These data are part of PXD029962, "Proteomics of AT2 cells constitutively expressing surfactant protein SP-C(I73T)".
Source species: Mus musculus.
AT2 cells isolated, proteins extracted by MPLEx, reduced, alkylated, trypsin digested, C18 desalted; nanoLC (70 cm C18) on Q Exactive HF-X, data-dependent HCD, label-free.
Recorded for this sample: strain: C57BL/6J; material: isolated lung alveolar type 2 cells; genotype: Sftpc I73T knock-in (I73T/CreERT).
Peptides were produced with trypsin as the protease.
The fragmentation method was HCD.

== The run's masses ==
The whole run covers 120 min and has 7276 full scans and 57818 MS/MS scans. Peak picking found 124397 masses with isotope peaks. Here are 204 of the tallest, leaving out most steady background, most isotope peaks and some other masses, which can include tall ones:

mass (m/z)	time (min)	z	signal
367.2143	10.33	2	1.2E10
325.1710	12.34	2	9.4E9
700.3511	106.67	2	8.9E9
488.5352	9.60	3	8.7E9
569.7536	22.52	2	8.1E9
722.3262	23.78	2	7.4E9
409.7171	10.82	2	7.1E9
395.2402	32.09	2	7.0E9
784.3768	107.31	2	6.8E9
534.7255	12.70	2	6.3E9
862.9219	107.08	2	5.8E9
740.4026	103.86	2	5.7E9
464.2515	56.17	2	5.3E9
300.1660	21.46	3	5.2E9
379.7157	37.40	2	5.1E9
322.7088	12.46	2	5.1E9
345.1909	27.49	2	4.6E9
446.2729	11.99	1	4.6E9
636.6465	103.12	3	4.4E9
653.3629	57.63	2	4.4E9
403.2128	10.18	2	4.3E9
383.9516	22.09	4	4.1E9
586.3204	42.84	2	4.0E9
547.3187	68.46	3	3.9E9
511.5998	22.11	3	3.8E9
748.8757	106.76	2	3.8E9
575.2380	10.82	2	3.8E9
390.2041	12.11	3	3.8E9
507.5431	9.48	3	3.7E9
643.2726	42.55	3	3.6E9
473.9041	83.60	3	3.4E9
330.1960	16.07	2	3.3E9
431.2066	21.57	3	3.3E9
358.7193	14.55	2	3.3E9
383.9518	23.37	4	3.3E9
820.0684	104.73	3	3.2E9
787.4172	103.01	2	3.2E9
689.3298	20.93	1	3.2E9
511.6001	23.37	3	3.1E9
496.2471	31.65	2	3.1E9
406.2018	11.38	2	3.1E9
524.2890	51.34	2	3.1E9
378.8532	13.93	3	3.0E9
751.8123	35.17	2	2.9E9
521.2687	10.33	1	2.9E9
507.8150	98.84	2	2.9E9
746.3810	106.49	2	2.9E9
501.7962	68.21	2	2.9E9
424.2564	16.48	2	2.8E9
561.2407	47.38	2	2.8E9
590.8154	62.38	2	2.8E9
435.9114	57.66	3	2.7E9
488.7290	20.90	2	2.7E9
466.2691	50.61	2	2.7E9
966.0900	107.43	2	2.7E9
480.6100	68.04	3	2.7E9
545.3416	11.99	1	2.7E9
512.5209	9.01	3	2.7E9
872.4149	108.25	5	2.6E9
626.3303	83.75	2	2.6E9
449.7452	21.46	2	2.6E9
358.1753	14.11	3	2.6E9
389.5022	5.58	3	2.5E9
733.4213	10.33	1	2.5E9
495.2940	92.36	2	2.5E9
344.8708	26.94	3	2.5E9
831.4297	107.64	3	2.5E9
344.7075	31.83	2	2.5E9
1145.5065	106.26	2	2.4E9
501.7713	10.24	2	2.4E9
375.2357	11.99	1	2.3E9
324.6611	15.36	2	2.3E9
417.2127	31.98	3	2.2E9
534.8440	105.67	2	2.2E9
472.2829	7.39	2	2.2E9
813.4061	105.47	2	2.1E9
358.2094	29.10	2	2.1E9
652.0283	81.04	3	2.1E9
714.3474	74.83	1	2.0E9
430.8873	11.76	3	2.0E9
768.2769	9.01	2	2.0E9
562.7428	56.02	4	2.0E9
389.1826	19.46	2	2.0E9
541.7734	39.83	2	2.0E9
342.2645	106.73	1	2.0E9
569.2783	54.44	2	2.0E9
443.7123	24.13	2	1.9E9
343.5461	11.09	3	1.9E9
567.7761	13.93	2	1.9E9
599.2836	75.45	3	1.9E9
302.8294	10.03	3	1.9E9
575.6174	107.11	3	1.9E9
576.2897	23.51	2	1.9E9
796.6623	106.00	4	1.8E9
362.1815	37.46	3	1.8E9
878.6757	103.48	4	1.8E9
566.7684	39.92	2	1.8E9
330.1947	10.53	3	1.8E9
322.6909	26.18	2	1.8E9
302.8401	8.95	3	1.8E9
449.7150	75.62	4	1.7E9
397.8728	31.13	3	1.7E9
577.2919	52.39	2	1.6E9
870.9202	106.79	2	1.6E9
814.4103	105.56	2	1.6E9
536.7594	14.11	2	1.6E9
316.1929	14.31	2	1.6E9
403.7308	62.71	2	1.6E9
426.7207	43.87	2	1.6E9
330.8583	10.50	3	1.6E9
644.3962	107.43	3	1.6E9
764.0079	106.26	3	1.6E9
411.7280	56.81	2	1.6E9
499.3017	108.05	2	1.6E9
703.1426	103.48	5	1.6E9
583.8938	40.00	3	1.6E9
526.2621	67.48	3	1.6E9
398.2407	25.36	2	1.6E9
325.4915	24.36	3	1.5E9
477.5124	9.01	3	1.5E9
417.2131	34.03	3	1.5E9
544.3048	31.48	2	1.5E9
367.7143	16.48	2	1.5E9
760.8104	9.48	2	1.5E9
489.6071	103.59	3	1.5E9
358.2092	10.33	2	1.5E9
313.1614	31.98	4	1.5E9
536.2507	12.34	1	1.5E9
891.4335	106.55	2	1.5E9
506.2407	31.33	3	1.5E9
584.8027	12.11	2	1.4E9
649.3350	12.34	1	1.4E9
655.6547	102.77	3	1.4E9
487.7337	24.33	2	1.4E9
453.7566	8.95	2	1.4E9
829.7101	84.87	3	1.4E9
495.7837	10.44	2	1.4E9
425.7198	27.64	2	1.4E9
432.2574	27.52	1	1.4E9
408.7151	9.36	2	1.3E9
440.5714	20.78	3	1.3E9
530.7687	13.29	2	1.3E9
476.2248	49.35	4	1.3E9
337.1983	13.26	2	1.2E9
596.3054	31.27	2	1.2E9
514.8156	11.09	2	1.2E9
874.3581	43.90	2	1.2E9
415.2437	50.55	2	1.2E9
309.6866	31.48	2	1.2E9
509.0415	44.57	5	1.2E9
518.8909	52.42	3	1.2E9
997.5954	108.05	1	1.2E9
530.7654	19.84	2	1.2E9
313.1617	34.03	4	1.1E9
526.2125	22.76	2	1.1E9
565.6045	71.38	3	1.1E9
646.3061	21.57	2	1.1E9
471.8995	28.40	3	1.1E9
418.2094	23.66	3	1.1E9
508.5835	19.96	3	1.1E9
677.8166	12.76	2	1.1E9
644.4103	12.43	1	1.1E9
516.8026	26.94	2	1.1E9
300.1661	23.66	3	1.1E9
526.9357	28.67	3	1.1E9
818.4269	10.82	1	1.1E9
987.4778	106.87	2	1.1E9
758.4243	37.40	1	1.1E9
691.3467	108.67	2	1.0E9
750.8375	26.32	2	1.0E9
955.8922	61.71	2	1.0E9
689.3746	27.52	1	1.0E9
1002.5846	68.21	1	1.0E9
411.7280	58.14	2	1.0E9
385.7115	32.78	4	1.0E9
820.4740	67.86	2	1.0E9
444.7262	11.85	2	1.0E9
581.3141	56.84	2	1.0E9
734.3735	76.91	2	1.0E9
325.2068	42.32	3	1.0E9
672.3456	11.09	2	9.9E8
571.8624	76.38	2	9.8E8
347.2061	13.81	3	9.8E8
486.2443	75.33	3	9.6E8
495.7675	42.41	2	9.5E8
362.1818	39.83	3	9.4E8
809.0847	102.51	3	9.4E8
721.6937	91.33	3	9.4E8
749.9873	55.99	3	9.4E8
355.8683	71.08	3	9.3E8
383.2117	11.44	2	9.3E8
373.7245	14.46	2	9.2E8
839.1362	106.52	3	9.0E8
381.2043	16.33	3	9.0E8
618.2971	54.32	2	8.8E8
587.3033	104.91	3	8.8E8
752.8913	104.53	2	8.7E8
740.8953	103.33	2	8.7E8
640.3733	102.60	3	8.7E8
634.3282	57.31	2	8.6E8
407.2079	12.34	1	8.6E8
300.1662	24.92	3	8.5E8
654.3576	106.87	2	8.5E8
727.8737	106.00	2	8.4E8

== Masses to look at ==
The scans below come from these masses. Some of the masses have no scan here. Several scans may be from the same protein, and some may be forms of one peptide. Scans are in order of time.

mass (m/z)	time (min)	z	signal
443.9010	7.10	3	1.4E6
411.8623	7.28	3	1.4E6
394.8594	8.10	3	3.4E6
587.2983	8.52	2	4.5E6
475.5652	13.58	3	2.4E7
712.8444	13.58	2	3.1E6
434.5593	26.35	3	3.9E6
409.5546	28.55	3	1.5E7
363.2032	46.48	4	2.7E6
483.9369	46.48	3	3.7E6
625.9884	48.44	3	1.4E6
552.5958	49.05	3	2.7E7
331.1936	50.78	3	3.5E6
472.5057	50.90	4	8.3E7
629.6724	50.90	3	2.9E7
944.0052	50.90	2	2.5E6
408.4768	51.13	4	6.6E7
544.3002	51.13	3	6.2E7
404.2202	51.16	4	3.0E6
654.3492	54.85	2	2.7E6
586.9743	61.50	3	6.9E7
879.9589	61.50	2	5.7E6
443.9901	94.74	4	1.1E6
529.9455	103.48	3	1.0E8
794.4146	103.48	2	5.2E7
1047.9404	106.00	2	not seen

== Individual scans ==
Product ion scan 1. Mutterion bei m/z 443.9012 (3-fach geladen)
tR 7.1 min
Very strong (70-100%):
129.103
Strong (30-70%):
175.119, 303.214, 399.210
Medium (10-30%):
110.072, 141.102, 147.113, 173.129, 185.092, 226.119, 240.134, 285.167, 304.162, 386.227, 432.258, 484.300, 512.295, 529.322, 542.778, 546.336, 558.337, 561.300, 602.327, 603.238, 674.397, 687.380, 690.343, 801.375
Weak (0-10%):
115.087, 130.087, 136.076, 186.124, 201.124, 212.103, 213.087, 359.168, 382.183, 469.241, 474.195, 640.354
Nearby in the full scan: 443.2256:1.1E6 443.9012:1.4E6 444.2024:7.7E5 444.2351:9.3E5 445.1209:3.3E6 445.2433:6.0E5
Matches:
  RQNLQEEKER - 0.99
Protein: FAS-associated factor 2 (Faf2, Q3TDN2)
Peak identities:
mz,ion
399.21,b3
175.12,y1
484.30,a4
690.34,y5
512.30,b4
561.30,y4
432.26,y3
304.16,y2
285.17,b2
801.38,y6-NH3
382.18,b3-NH3
640.35,b5

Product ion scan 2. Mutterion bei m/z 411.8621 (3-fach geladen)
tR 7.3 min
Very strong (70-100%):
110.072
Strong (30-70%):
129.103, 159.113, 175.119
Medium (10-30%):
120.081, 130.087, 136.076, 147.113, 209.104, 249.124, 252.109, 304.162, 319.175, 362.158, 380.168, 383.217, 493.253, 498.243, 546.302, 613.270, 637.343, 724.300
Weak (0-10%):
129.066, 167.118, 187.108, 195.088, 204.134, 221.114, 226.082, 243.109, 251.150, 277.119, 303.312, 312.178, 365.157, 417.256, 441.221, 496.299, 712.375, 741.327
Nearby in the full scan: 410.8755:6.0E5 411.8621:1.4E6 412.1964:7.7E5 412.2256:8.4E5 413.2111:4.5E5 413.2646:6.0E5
Matches:
  HNQLQDGHER - 0.99
Protein: SWI/SNF-related matrix-associated actin-dependent regulator of chromatin subfamily D member 2 (Smarcd2, Q99JR8)
Peak identities:
mz,ion
110.07,imm H
175.12,y1
498.24,y4
362.16,b3-H2O
252.11,b2
380.17,b3
613.27,y5
304.16,y2
724.30,y6-NH3
493.25,b4
195.09,internal GH
243.11,internal NQ
441.22,y3
741.33,y6
221.11,y3²⁺

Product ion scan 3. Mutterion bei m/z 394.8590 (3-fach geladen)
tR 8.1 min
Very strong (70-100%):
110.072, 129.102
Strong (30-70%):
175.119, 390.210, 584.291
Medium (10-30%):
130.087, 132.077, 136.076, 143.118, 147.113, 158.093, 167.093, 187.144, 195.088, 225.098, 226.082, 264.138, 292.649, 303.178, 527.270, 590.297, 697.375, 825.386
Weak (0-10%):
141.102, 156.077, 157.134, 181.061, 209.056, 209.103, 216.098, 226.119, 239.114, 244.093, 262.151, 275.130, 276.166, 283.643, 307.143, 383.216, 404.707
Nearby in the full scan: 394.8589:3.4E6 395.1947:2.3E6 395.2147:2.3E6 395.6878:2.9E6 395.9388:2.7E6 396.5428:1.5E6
Matches:
  NQNELGHSQR - 0.99
Protein: Sideroflexin-2 (Sfxn2, Q925N2)
Peak identities:
mz,ion
110.07,imm H
390.21,y3
175.12,y1
584.29,y5
292.65,y5²⁺
195.09,internal GH
303.18,y2
226.08,b2-NH3
264.14,y4²⁺
225.10,b2-H2O
697.38,y6
527.27,y4
167.09,internal GH-CO
158.09,y1-NH3
404.71,y7-H2O²⁺
216.10,internal SQ
283.64,y5-H2O²⁺
244.09,internal NE

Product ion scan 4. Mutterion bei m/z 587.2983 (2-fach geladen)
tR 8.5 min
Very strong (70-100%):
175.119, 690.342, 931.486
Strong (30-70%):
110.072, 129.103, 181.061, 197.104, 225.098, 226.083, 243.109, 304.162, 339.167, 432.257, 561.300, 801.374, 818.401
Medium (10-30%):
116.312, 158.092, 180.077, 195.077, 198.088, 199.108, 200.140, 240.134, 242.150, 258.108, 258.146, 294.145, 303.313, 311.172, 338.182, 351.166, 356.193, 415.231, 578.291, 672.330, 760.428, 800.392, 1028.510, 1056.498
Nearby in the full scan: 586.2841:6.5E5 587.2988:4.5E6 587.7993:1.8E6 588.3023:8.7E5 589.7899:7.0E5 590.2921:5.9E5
Against scan 1, this peptide measures about 156.10 Da lighter. Recurring here: that scan's y1, y2, y3, y4 and y5. Moved by the same mass: that scan's b3 to 243.11 (b2 here), b4 to 356.19 (b3 here).
Matches:
  QNLQEEKER - 0.99
Protein: FAS-associated factor 2 (Faf2, Q3TDN2)
Peak identities:
mz,ion
175.12,y1
690.34,y5
931.49,y7
818.40,y6
432.26,y3
225.10,b2-H2O
561.30,y4
801.37,y6-NH3
226.08,b2-NH3
304.16,y2
243.11,b2
339.17,b3-NH3
800.39,y6-H2O
240.13,internal EK-H2O
338.18,b3-H2O
578.29,precursor-H2O²⁺
672.33,y5-H2O
242.15,internal LQ
356.19,b3
158.09,y1-NH3
258.15,internal EK
258.11,internal QE
415.23,y3-NH3
1028.51,y8-NH3

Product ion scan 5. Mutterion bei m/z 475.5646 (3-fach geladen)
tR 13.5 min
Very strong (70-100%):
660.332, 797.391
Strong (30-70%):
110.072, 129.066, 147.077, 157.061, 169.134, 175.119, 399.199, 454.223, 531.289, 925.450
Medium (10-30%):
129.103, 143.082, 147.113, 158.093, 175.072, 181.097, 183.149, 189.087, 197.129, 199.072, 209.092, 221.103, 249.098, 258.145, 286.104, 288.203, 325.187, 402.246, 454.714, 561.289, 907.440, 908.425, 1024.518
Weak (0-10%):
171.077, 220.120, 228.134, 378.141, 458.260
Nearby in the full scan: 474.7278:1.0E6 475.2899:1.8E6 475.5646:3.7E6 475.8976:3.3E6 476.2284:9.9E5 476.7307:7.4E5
Matches:
  SSEPVQHEENIR - 0.99
Protein: Tight junction protein 2 (Tjp2, Q9Z0U1)
Peak identities:
mz,ion
797.39,y6
660.33,y5
169.13,internal PV-CO
175.12,y1
925.45,y7
531.29,y4
147.08,a2
157.06,b2-H2O
110.07,imm H
454.22,y7-H2O²⁺
399.20,y6²⁺
454.71,y7-NH3²⁺
561.29,y9²⁺
402.25,y3
908.43,y7-NH3
175.07,b2
197.13,internal PV
325.19,internal PVQ
286.10,b3-H2O
1024.52,y8
907.44,y7-H2O
288.20,y2
158.09,y1-NH3
228.13,internal VQ

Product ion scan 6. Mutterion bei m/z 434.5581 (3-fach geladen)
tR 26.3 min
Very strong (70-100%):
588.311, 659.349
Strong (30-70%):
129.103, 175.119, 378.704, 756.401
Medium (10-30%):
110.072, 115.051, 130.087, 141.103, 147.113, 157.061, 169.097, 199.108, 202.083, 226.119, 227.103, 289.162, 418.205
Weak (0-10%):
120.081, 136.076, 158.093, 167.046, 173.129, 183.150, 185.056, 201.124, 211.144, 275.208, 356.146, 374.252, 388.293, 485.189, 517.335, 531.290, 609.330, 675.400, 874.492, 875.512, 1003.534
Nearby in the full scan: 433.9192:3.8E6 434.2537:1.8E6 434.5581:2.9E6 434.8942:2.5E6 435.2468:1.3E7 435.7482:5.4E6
Matches:
  SNPEEEVELKK - 0.90
Protein: BAG family molecular chaperone regulator 1 (Bag1, Q60739)
Peak identities:
mz,ion
129.10,y1-H2O
147.11,y1
130.09,y1-NH3
202.08,b2
275.21,y2
185.06,b2-NH3
874.49,y7
1003.53,y8
517.34,y4
388.29,y3

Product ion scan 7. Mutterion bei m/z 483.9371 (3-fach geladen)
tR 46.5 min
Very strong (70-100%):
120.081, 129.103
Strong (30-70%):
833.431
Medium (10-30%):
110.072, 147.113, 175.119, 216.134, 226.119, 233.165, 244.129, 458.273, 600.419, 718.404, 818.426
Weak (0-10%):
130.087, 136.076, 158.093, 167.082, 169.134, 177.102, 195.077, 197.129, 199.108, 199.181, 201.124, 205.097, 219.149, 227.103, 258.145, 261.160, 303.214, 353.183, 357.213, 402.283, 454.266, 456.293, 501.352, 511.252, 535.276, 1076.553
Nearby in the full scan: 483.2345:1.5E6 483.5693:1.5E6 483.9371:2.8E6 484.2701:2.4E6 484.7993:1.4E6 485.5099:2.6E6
Matches:
  FLIDKN[+0.9840]GC[+57.0215]VVKR - 0.99
Protein: Phospholipid hydroperoxide glutathione peroxidase GPX4 (Gpx4, O70325)
Peak identities:
mz,ion
120.08,imm F
833.43,y7
233.17,a2
175.12,y1
718.40,y6
216.13,internal DK-CO
244.13,internal DK
261.16,b2
402.28,y3
303.21,y2
501.35,y4
357.21,internal IDK
158.09,y1-NH3
1076.55,y9

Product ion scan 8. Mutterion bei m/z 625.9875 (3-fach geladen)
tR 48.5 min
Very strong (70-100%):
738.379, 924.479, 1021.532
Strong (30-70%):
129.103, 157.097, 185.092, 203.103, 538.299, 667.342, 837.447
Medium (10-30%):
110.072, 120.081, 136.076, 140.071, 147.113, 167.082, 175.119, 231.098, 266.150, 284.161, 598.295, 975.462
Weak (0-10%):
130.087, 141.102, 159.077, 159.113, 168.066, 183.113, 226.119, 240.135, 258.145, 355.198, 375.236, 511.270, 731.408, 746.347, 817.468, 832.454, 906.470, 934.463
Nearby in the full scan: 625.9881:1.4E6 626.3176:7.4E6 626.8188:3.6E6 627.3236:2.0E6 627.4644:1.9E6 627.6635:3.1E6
Matches:
  SASSSAAGSPAGLTSLQQQK - 0.90
Protein: Vacuolar protein sorting-associated protein 37A (Vps37a, Q8CHS8)
Peak identities:
mz,ion
129.10,y1-H2O
266.15,y4²⁺
147.11,y1
832.45,y7
130.09,y1-NH3
159.08,b2
258.15,y2-NH3
731.41,y6
Further peaks fit a co-eluting peptide: TEPSVAEYTVR (2+, m/z 626.32): y1 175.12, b2 231.10, y3 375.24, y4 538.30, y5 667.34, y6 738.38, y7 837.45, y8 924.48, y9 1021.53

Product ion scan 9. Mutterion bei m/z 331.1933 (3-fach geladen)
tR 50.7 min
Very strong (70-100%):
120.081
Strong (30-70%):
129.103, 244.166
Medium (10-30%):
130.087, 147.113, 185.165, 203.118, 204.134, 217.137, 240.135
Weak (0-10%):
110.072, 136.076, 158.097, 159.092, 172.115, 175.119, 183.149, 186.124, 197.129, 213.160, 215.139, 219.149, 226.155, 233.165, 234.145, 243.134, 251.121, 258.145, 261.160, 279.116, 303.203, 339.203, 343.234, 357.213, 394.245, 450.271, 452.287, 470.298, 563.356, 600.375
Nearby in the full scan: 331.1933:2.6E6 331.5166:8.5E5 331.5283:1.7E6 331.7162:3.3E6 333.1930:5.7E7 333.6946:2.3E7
Matches:
  FMLEKVPK - 0.98
Protein: Propionyl-CoA carboxylase alpha chain, mitochondrial (Pcca, Q91ZA3)
Peak identities:
mz,ion
120.08,imm F
129.10,y1-H2O
244.17,y2
147.11,y1
130.09,y1-NH3
240.14,internal EK-H2O
226.16,y2-H2O
470.30,internal LEKV
357.21,internal EKV
251.12,a2
215.14,internal LE-CO
600.38,y5
197.13,internal VP
258.15,internal EK
279.12,b2
343.23,y3
339.20,internal EKV-H2O
243.13,internal LE

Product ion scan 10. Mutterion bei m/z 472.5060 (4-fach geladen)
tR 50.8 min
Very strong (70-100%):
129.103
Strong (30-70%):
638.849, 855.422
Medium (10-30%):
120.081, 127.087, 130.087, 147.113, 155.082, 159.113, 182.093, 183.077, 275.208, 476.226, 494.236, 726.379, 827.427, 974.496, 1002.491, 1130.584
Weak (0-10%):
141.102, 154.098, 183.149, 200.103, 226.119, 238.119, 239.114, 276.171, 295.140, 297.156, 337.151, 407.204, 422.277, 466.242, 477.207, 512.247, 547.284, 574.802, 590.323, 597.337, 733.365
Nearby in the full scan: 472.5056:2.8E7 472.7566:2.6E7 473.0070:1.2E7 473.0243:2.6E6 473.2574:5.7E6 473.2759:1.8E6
Matches:
  QAGPASVPLRTEEEFKK - 0.90
Protein: Protein disulfide-isomerase A3 (Pdia3, P27773)
Peak identities:
mz,ion
129.10,y1-H2O
638.85,y10²⁺
120.08,imm F
147.11,y1
494.24,b6-H2O
130.09,y1-NH3
726.38,internal PLRTEE
183.08,b2-NH3
182.09,b2-H2O
275.21,y2
422.28,y3
597.34,internal PLRTE
407.20,b5-H2O
239.11,b3-H2O
226.12,internal AGP
512.25,b6
337.15,b4-NH3
297.16,internal AGPA
733.37,b14²⁺
590.32,y9²⁺
200.10,b2

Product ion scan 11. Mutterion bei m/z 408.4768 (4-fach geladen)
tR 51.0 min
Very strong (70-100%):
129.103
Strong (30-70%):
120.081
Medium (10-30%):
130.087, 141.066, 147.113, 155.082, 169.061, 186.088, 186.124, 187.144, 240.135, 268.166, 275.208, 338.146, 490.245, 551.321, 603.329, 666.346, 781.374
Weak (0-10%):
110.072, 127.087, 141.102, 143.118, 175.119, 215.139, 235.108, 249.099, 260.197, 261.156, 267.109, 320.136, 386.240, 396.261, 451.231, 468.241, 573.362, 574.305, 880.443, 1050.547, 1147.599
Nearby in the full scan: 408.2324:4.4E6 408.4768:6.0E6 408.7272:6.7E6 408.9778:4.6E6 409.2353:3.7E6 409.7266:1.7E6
Matches:
  ANVAKPGLVDDFEKK - 0.99
Protein: ATP synthase peripheral stalk subunit d, mitochondrial (Atp5pd, Q9DCX2)
Peak identities:
mz,ion
129.10,y1-H2O
120.08,imm F
147.11,y1
781.37,y6
186.09,b2
268.17,internal PGL
130.09,y1-NH3
275.21,y2
169.06,b2-NH3
551.32,y4
666.35,y5
396.26,internal VAKP
1050.55,y9
880.44,y7
574.31,y10²⁺
1147.60,y10
386.24,y3-H2O

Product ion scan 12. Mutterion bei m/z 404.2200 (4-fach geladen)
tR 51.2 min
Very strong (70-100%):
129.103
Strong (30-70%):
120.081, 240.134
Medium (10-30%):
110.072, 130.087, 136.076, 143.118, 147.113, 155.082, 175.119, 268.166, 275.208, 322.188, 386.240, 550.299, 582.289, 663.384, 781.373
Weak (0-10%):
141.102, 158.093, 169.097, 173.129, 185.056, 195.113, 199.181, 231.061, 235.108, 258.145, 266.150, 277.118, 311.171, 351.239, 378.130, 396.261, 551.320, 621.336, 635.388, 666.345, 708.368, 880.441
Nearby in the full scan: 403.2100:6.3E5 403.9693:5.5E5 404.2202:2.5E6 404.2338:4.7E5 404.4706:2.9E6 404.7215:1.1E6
Against scan 11, this peptide measures about 17.03 Da lighter. Shared peaks include that scan's y1, y2, y4, y5, y6 and y7.
Matches:
  AN[-17.0265]VAKPGLVDDFEKK - 0.65
Protein: ATP synthase peripheral stalk subunit d, mitochondrial (Atp5pd, Q9DCX2), if the peptide is right
Peak identities:
mz,ion
129.10,y1-H2O
120.08,imm F
240.13,a3
147.11,y1
275.21,y2
130.09,y1-NH3
781.37,y6
386.24,y3-H2O
268.17,internal PGL
396.26,internal VAKP
666.35,y5
311.17,b7²⁺
621.34,b7
551.32,y4
880.44,y7
378.13,internal DDF

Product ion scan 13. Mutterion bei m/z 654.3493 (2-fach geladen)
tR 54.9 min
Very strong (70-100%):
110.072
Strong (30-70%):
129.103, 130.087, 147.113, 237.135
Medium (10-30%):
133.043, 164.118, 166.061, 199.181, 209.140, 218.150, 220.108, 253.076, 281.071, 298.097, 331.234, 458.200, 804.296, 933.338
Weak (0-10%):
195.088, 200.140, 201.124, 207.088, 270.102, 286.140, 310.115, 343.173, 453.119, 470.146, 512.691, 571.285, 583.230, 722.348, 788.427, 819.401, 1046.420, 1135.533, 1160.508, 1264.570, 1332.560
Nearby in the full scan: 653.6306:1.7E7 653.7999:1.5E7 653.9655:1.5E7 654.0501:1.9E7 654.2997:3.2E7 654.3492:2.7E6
Matches:
  ILNETLYENAK - 0.60
Protein: Tetraspanin-8 (Tspan8, Q8R3G9), if the peptide is right
Peak identities:
mz,ion
129.10,y1-H2O
130.09,y1-NH3
147.11,y1
218.15,y2
199.18,a2
201.12,y2-NH3
200.14,y2-H2O

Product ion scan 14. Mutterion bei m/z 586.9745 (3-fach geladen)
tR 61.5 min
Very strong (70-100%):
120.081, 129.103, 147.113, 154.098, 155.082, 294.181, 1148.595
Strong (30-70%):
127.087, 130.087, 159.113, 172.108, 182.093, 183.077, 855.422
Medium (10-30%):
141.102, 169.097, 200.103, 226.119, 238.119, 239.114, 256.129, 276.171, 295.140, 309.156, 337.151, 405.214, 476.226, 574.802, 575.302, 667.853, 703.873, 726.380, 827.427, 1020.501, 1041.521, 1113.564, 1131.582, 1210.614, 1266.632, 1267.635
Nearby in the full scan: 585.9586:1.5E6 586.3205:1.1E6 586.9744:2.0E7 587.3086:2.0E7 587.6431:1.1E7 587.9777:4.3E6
Compared with scan 10, this peptide measures about 128.09 Da lighter. The peaks in common include that scan's b2 and y1. Shifted by that mass, divided by the ion's charge: that scan's y3 to 294.18 (y2 here), y10²⁺ to 574.80 (y9²⁺ here).
Matches:
  QAGPASVPLRTEEEFK - 0.90
Protein: Protein disulfide-isomerase A3 (Pdia3, P27773)
Peak identities:
mz,ion
155.08,internal GP
129.10,y1-H2O
120.08,imm F
294.18,y2
1148.60,y9
147.11,y1
130.09,y1-NH3
182.09,b2-H2O
183.08,b2-NH3
127.09,internal GP-CO
172.11,a2
575.30,y9²⁺ M+1
574.80,y9²⁺
141.10,internal PA-CO
256.13,internal PAS
239.11,b3-H2O
337.15,b4-NH3
238.12,internal PAS-H2O
667.85,y11²⁺
226.12,internal AGP
726.38,internal PLRTEE
200.10,b2
405.21,y3-H2O
169.10,internal PA
276.17,y2-H2O

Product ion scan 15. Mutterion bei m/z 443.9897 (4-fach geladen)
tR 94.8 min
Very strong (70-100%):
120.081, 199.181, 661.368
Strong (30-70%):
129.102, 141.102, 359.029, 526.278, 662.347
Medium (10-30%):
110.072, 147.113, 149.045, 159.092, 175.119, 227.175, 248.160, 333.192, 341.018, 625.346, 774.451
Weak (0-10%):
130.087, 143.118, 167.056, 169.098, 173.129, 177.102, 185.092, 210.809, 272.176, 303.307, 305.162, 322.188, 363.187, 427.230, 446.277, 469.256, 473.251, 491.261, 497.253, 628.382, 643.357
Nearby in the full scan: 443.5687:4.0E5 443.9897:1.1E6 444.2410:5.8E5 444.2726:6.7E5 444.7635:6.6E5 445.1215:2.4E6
Matches:
  K[+57.0215]FISDKDASVVGFFR - 0.30
  [+57.0215]-KFISDKDASVVGFFR - 0.25
  KFISDK[+57.0215]DASVVGFFR - 0.05
Protein: Protein disulfide-isomerase A3 (Pdia3, P27773), if the peptide is right
Peak identities, taking the likeliest candidate:
mz,ion
120.08,imm F
526.28,y4
175.12,y1
333.19,b2
625.35,y5
322.19,y2
305.16,y2-NH3
469.26,y3
446.28,b3

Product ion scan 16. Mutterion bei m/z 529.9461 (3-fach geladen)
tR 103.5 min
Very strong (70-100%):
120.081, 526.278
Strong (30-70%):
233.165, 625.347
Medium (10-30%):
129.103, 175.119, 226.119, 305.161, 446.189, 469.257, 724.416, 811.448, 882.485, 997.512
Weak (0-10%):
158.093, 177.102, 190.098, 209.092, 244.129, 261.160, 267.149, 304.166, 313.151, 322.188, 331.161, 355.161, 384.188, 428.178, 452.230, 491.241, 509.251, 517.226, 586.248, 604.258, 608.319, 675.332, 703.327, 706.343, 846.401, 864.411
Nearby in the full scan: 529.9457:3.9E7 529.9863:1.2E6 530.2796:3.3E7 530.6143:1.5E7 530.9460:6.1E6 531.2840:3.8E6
Matches:
  FISDKDASVVGFFR - 0.99
Protein: Protein disulfide-isomerase A3 (Pdia3, P27773)
Peak identities:
mz,ion
120.08,imm F
526.28,y4
625.35,y5
233.17,a2
997.51,y9
175.12,y1
305.16,y2-NH3
882.49,y8
811.45,y7
724.42,y6
469.26,y3
446.19,internal SDKD
322.19,y2
158.09,y1-NH3
509.25,y4-NH3
261.16,b2
864.41,b8
244.13,internal DK
846.40,b8-H2O
313.15,internal SDK-H2O
331.16,internal SDK
452.23,y3-NH3
608.32,y5-NH3
304.17,internal VGF
706.34,b6

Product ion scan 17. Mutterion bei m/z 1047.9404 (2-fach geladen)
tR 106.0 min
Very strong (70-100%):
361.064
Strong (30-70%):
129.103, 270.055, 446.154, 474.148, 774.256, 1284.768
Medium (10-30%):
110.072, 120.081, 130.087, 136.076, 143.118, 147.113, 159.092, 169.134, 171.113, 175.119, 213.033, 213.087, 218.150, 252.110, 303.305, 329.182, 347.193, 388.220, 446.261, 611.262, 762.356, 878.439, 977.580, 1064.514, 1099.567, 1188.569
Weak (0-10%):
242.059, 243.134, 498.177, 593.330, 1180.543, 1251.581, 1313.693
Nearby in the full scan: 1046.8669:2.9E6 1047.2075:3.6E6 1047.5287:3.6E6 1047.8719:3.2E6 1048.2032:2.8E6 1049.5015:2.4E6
Matches:
  C[+39.9949]C[+57.0215]GLENGAADWGNNFVEAK - 0.75
Protein: Tetraspanin-8 (Tspan8, Q8R3G9), if the peptide is right
Peak identities:
mz,ion
361.06,b3
446.15,a4
774.26,b7
474.15,b4
129.10,y1-H2O
329.18,y3-H2O
159.09,imm W
218.15,y2
147.11,y1
130.09,y1-NH3
446.26,y4
878.44,y8
120.08,imm F
1064.51,y9
347.19,y3
143.12,internal GL-CO
171.11,internal GL
243.13,internal LE
593.33,y5

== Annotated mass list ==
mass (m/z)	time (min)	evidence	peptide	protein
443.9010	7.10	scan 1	RQNLQEEKER	Faf2
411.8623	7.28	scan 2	HNQLQDGHER	Smarcd2
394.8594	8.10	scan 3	NQNELGHSQR	Sfxn2
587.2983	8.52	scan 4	QNLQEEKER	Faf2
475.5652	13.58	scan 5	SSEPVQHEENIR	Tjp2
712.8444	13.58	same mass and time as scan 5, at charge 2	SSEPVQHEENIR	Tjp2
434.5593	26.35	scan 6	SNPEEEVELKK	Bag1
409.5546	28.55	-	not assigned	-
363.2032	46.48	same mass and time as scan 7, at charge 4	FLIDKN[+0.9840]GC[+57.0215]VVKR	Gpx4
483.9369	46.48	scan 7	FLIDKN[+0.9840]GC[+57.0215]VVKR	Gpx4
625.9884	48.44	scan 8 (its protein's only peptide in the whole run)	SASSSAAGSPAGLTSLQQQK	Vps37a (rests on one peptide)
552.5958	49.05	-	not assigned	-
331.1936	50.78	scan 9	FMLEKVPK	Pcca
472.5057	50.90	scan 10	QAGPASVPLRTEEEFKK	Pdia3
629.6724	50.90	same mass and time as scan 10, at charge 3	QAGPASVPLRTEEEFKK	Pdia3
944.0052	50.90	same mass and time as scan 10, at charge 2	QAGPASVPLRTEEEFKK	Pdia3
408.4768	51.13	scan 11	ANVAKPGLVDDFEKK	Atp5pd
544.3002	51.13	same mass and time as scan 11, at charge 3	ANVAKPGLVDDFEKK	Atp5pd
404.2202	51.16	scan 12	AN[-17.0265]VAKPGLVDDFEKK (uncertain)	Atp5pd, if the peptide is right
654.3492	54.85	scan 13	ILNETLYENAK (uncertain)	Tspan8, if the peptide is right
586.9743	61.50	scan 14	QAGPASVPLRTEEEFK	Pdia3
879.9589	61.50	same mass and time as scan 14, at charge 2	QAGPASVPLRTEEEFK	Pdia3
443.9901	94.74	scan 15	K[+57.0215]FISDKDASVVGFFR (only a guess)	Pdia3, if the peptide is right
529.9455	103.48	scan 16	FISDKDASVVGFFR	Pdia3
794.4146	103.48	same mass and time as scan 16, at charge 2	FISDKDASVVGFFR	Pdia3
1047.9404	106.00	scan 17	C[+39.9949]C[+57.0215]GLENGAADWGNNFVEAK (uncertain)	Tspan8, if the peptide is right

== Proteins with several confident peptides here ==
- Scans 1 and 4: 2 peptides of FAS-associated factor 2 (Faf2, Q3TDN2). These scans cover residues 336-345 of its 445 residues.
- Scans 10, 14 and 16: 3 peptides of Protein disulfide-isomerase A3 (Pdia3, P27773). These scans cover residues 131-161 of its 505 residues. Scan 15 may belong here too.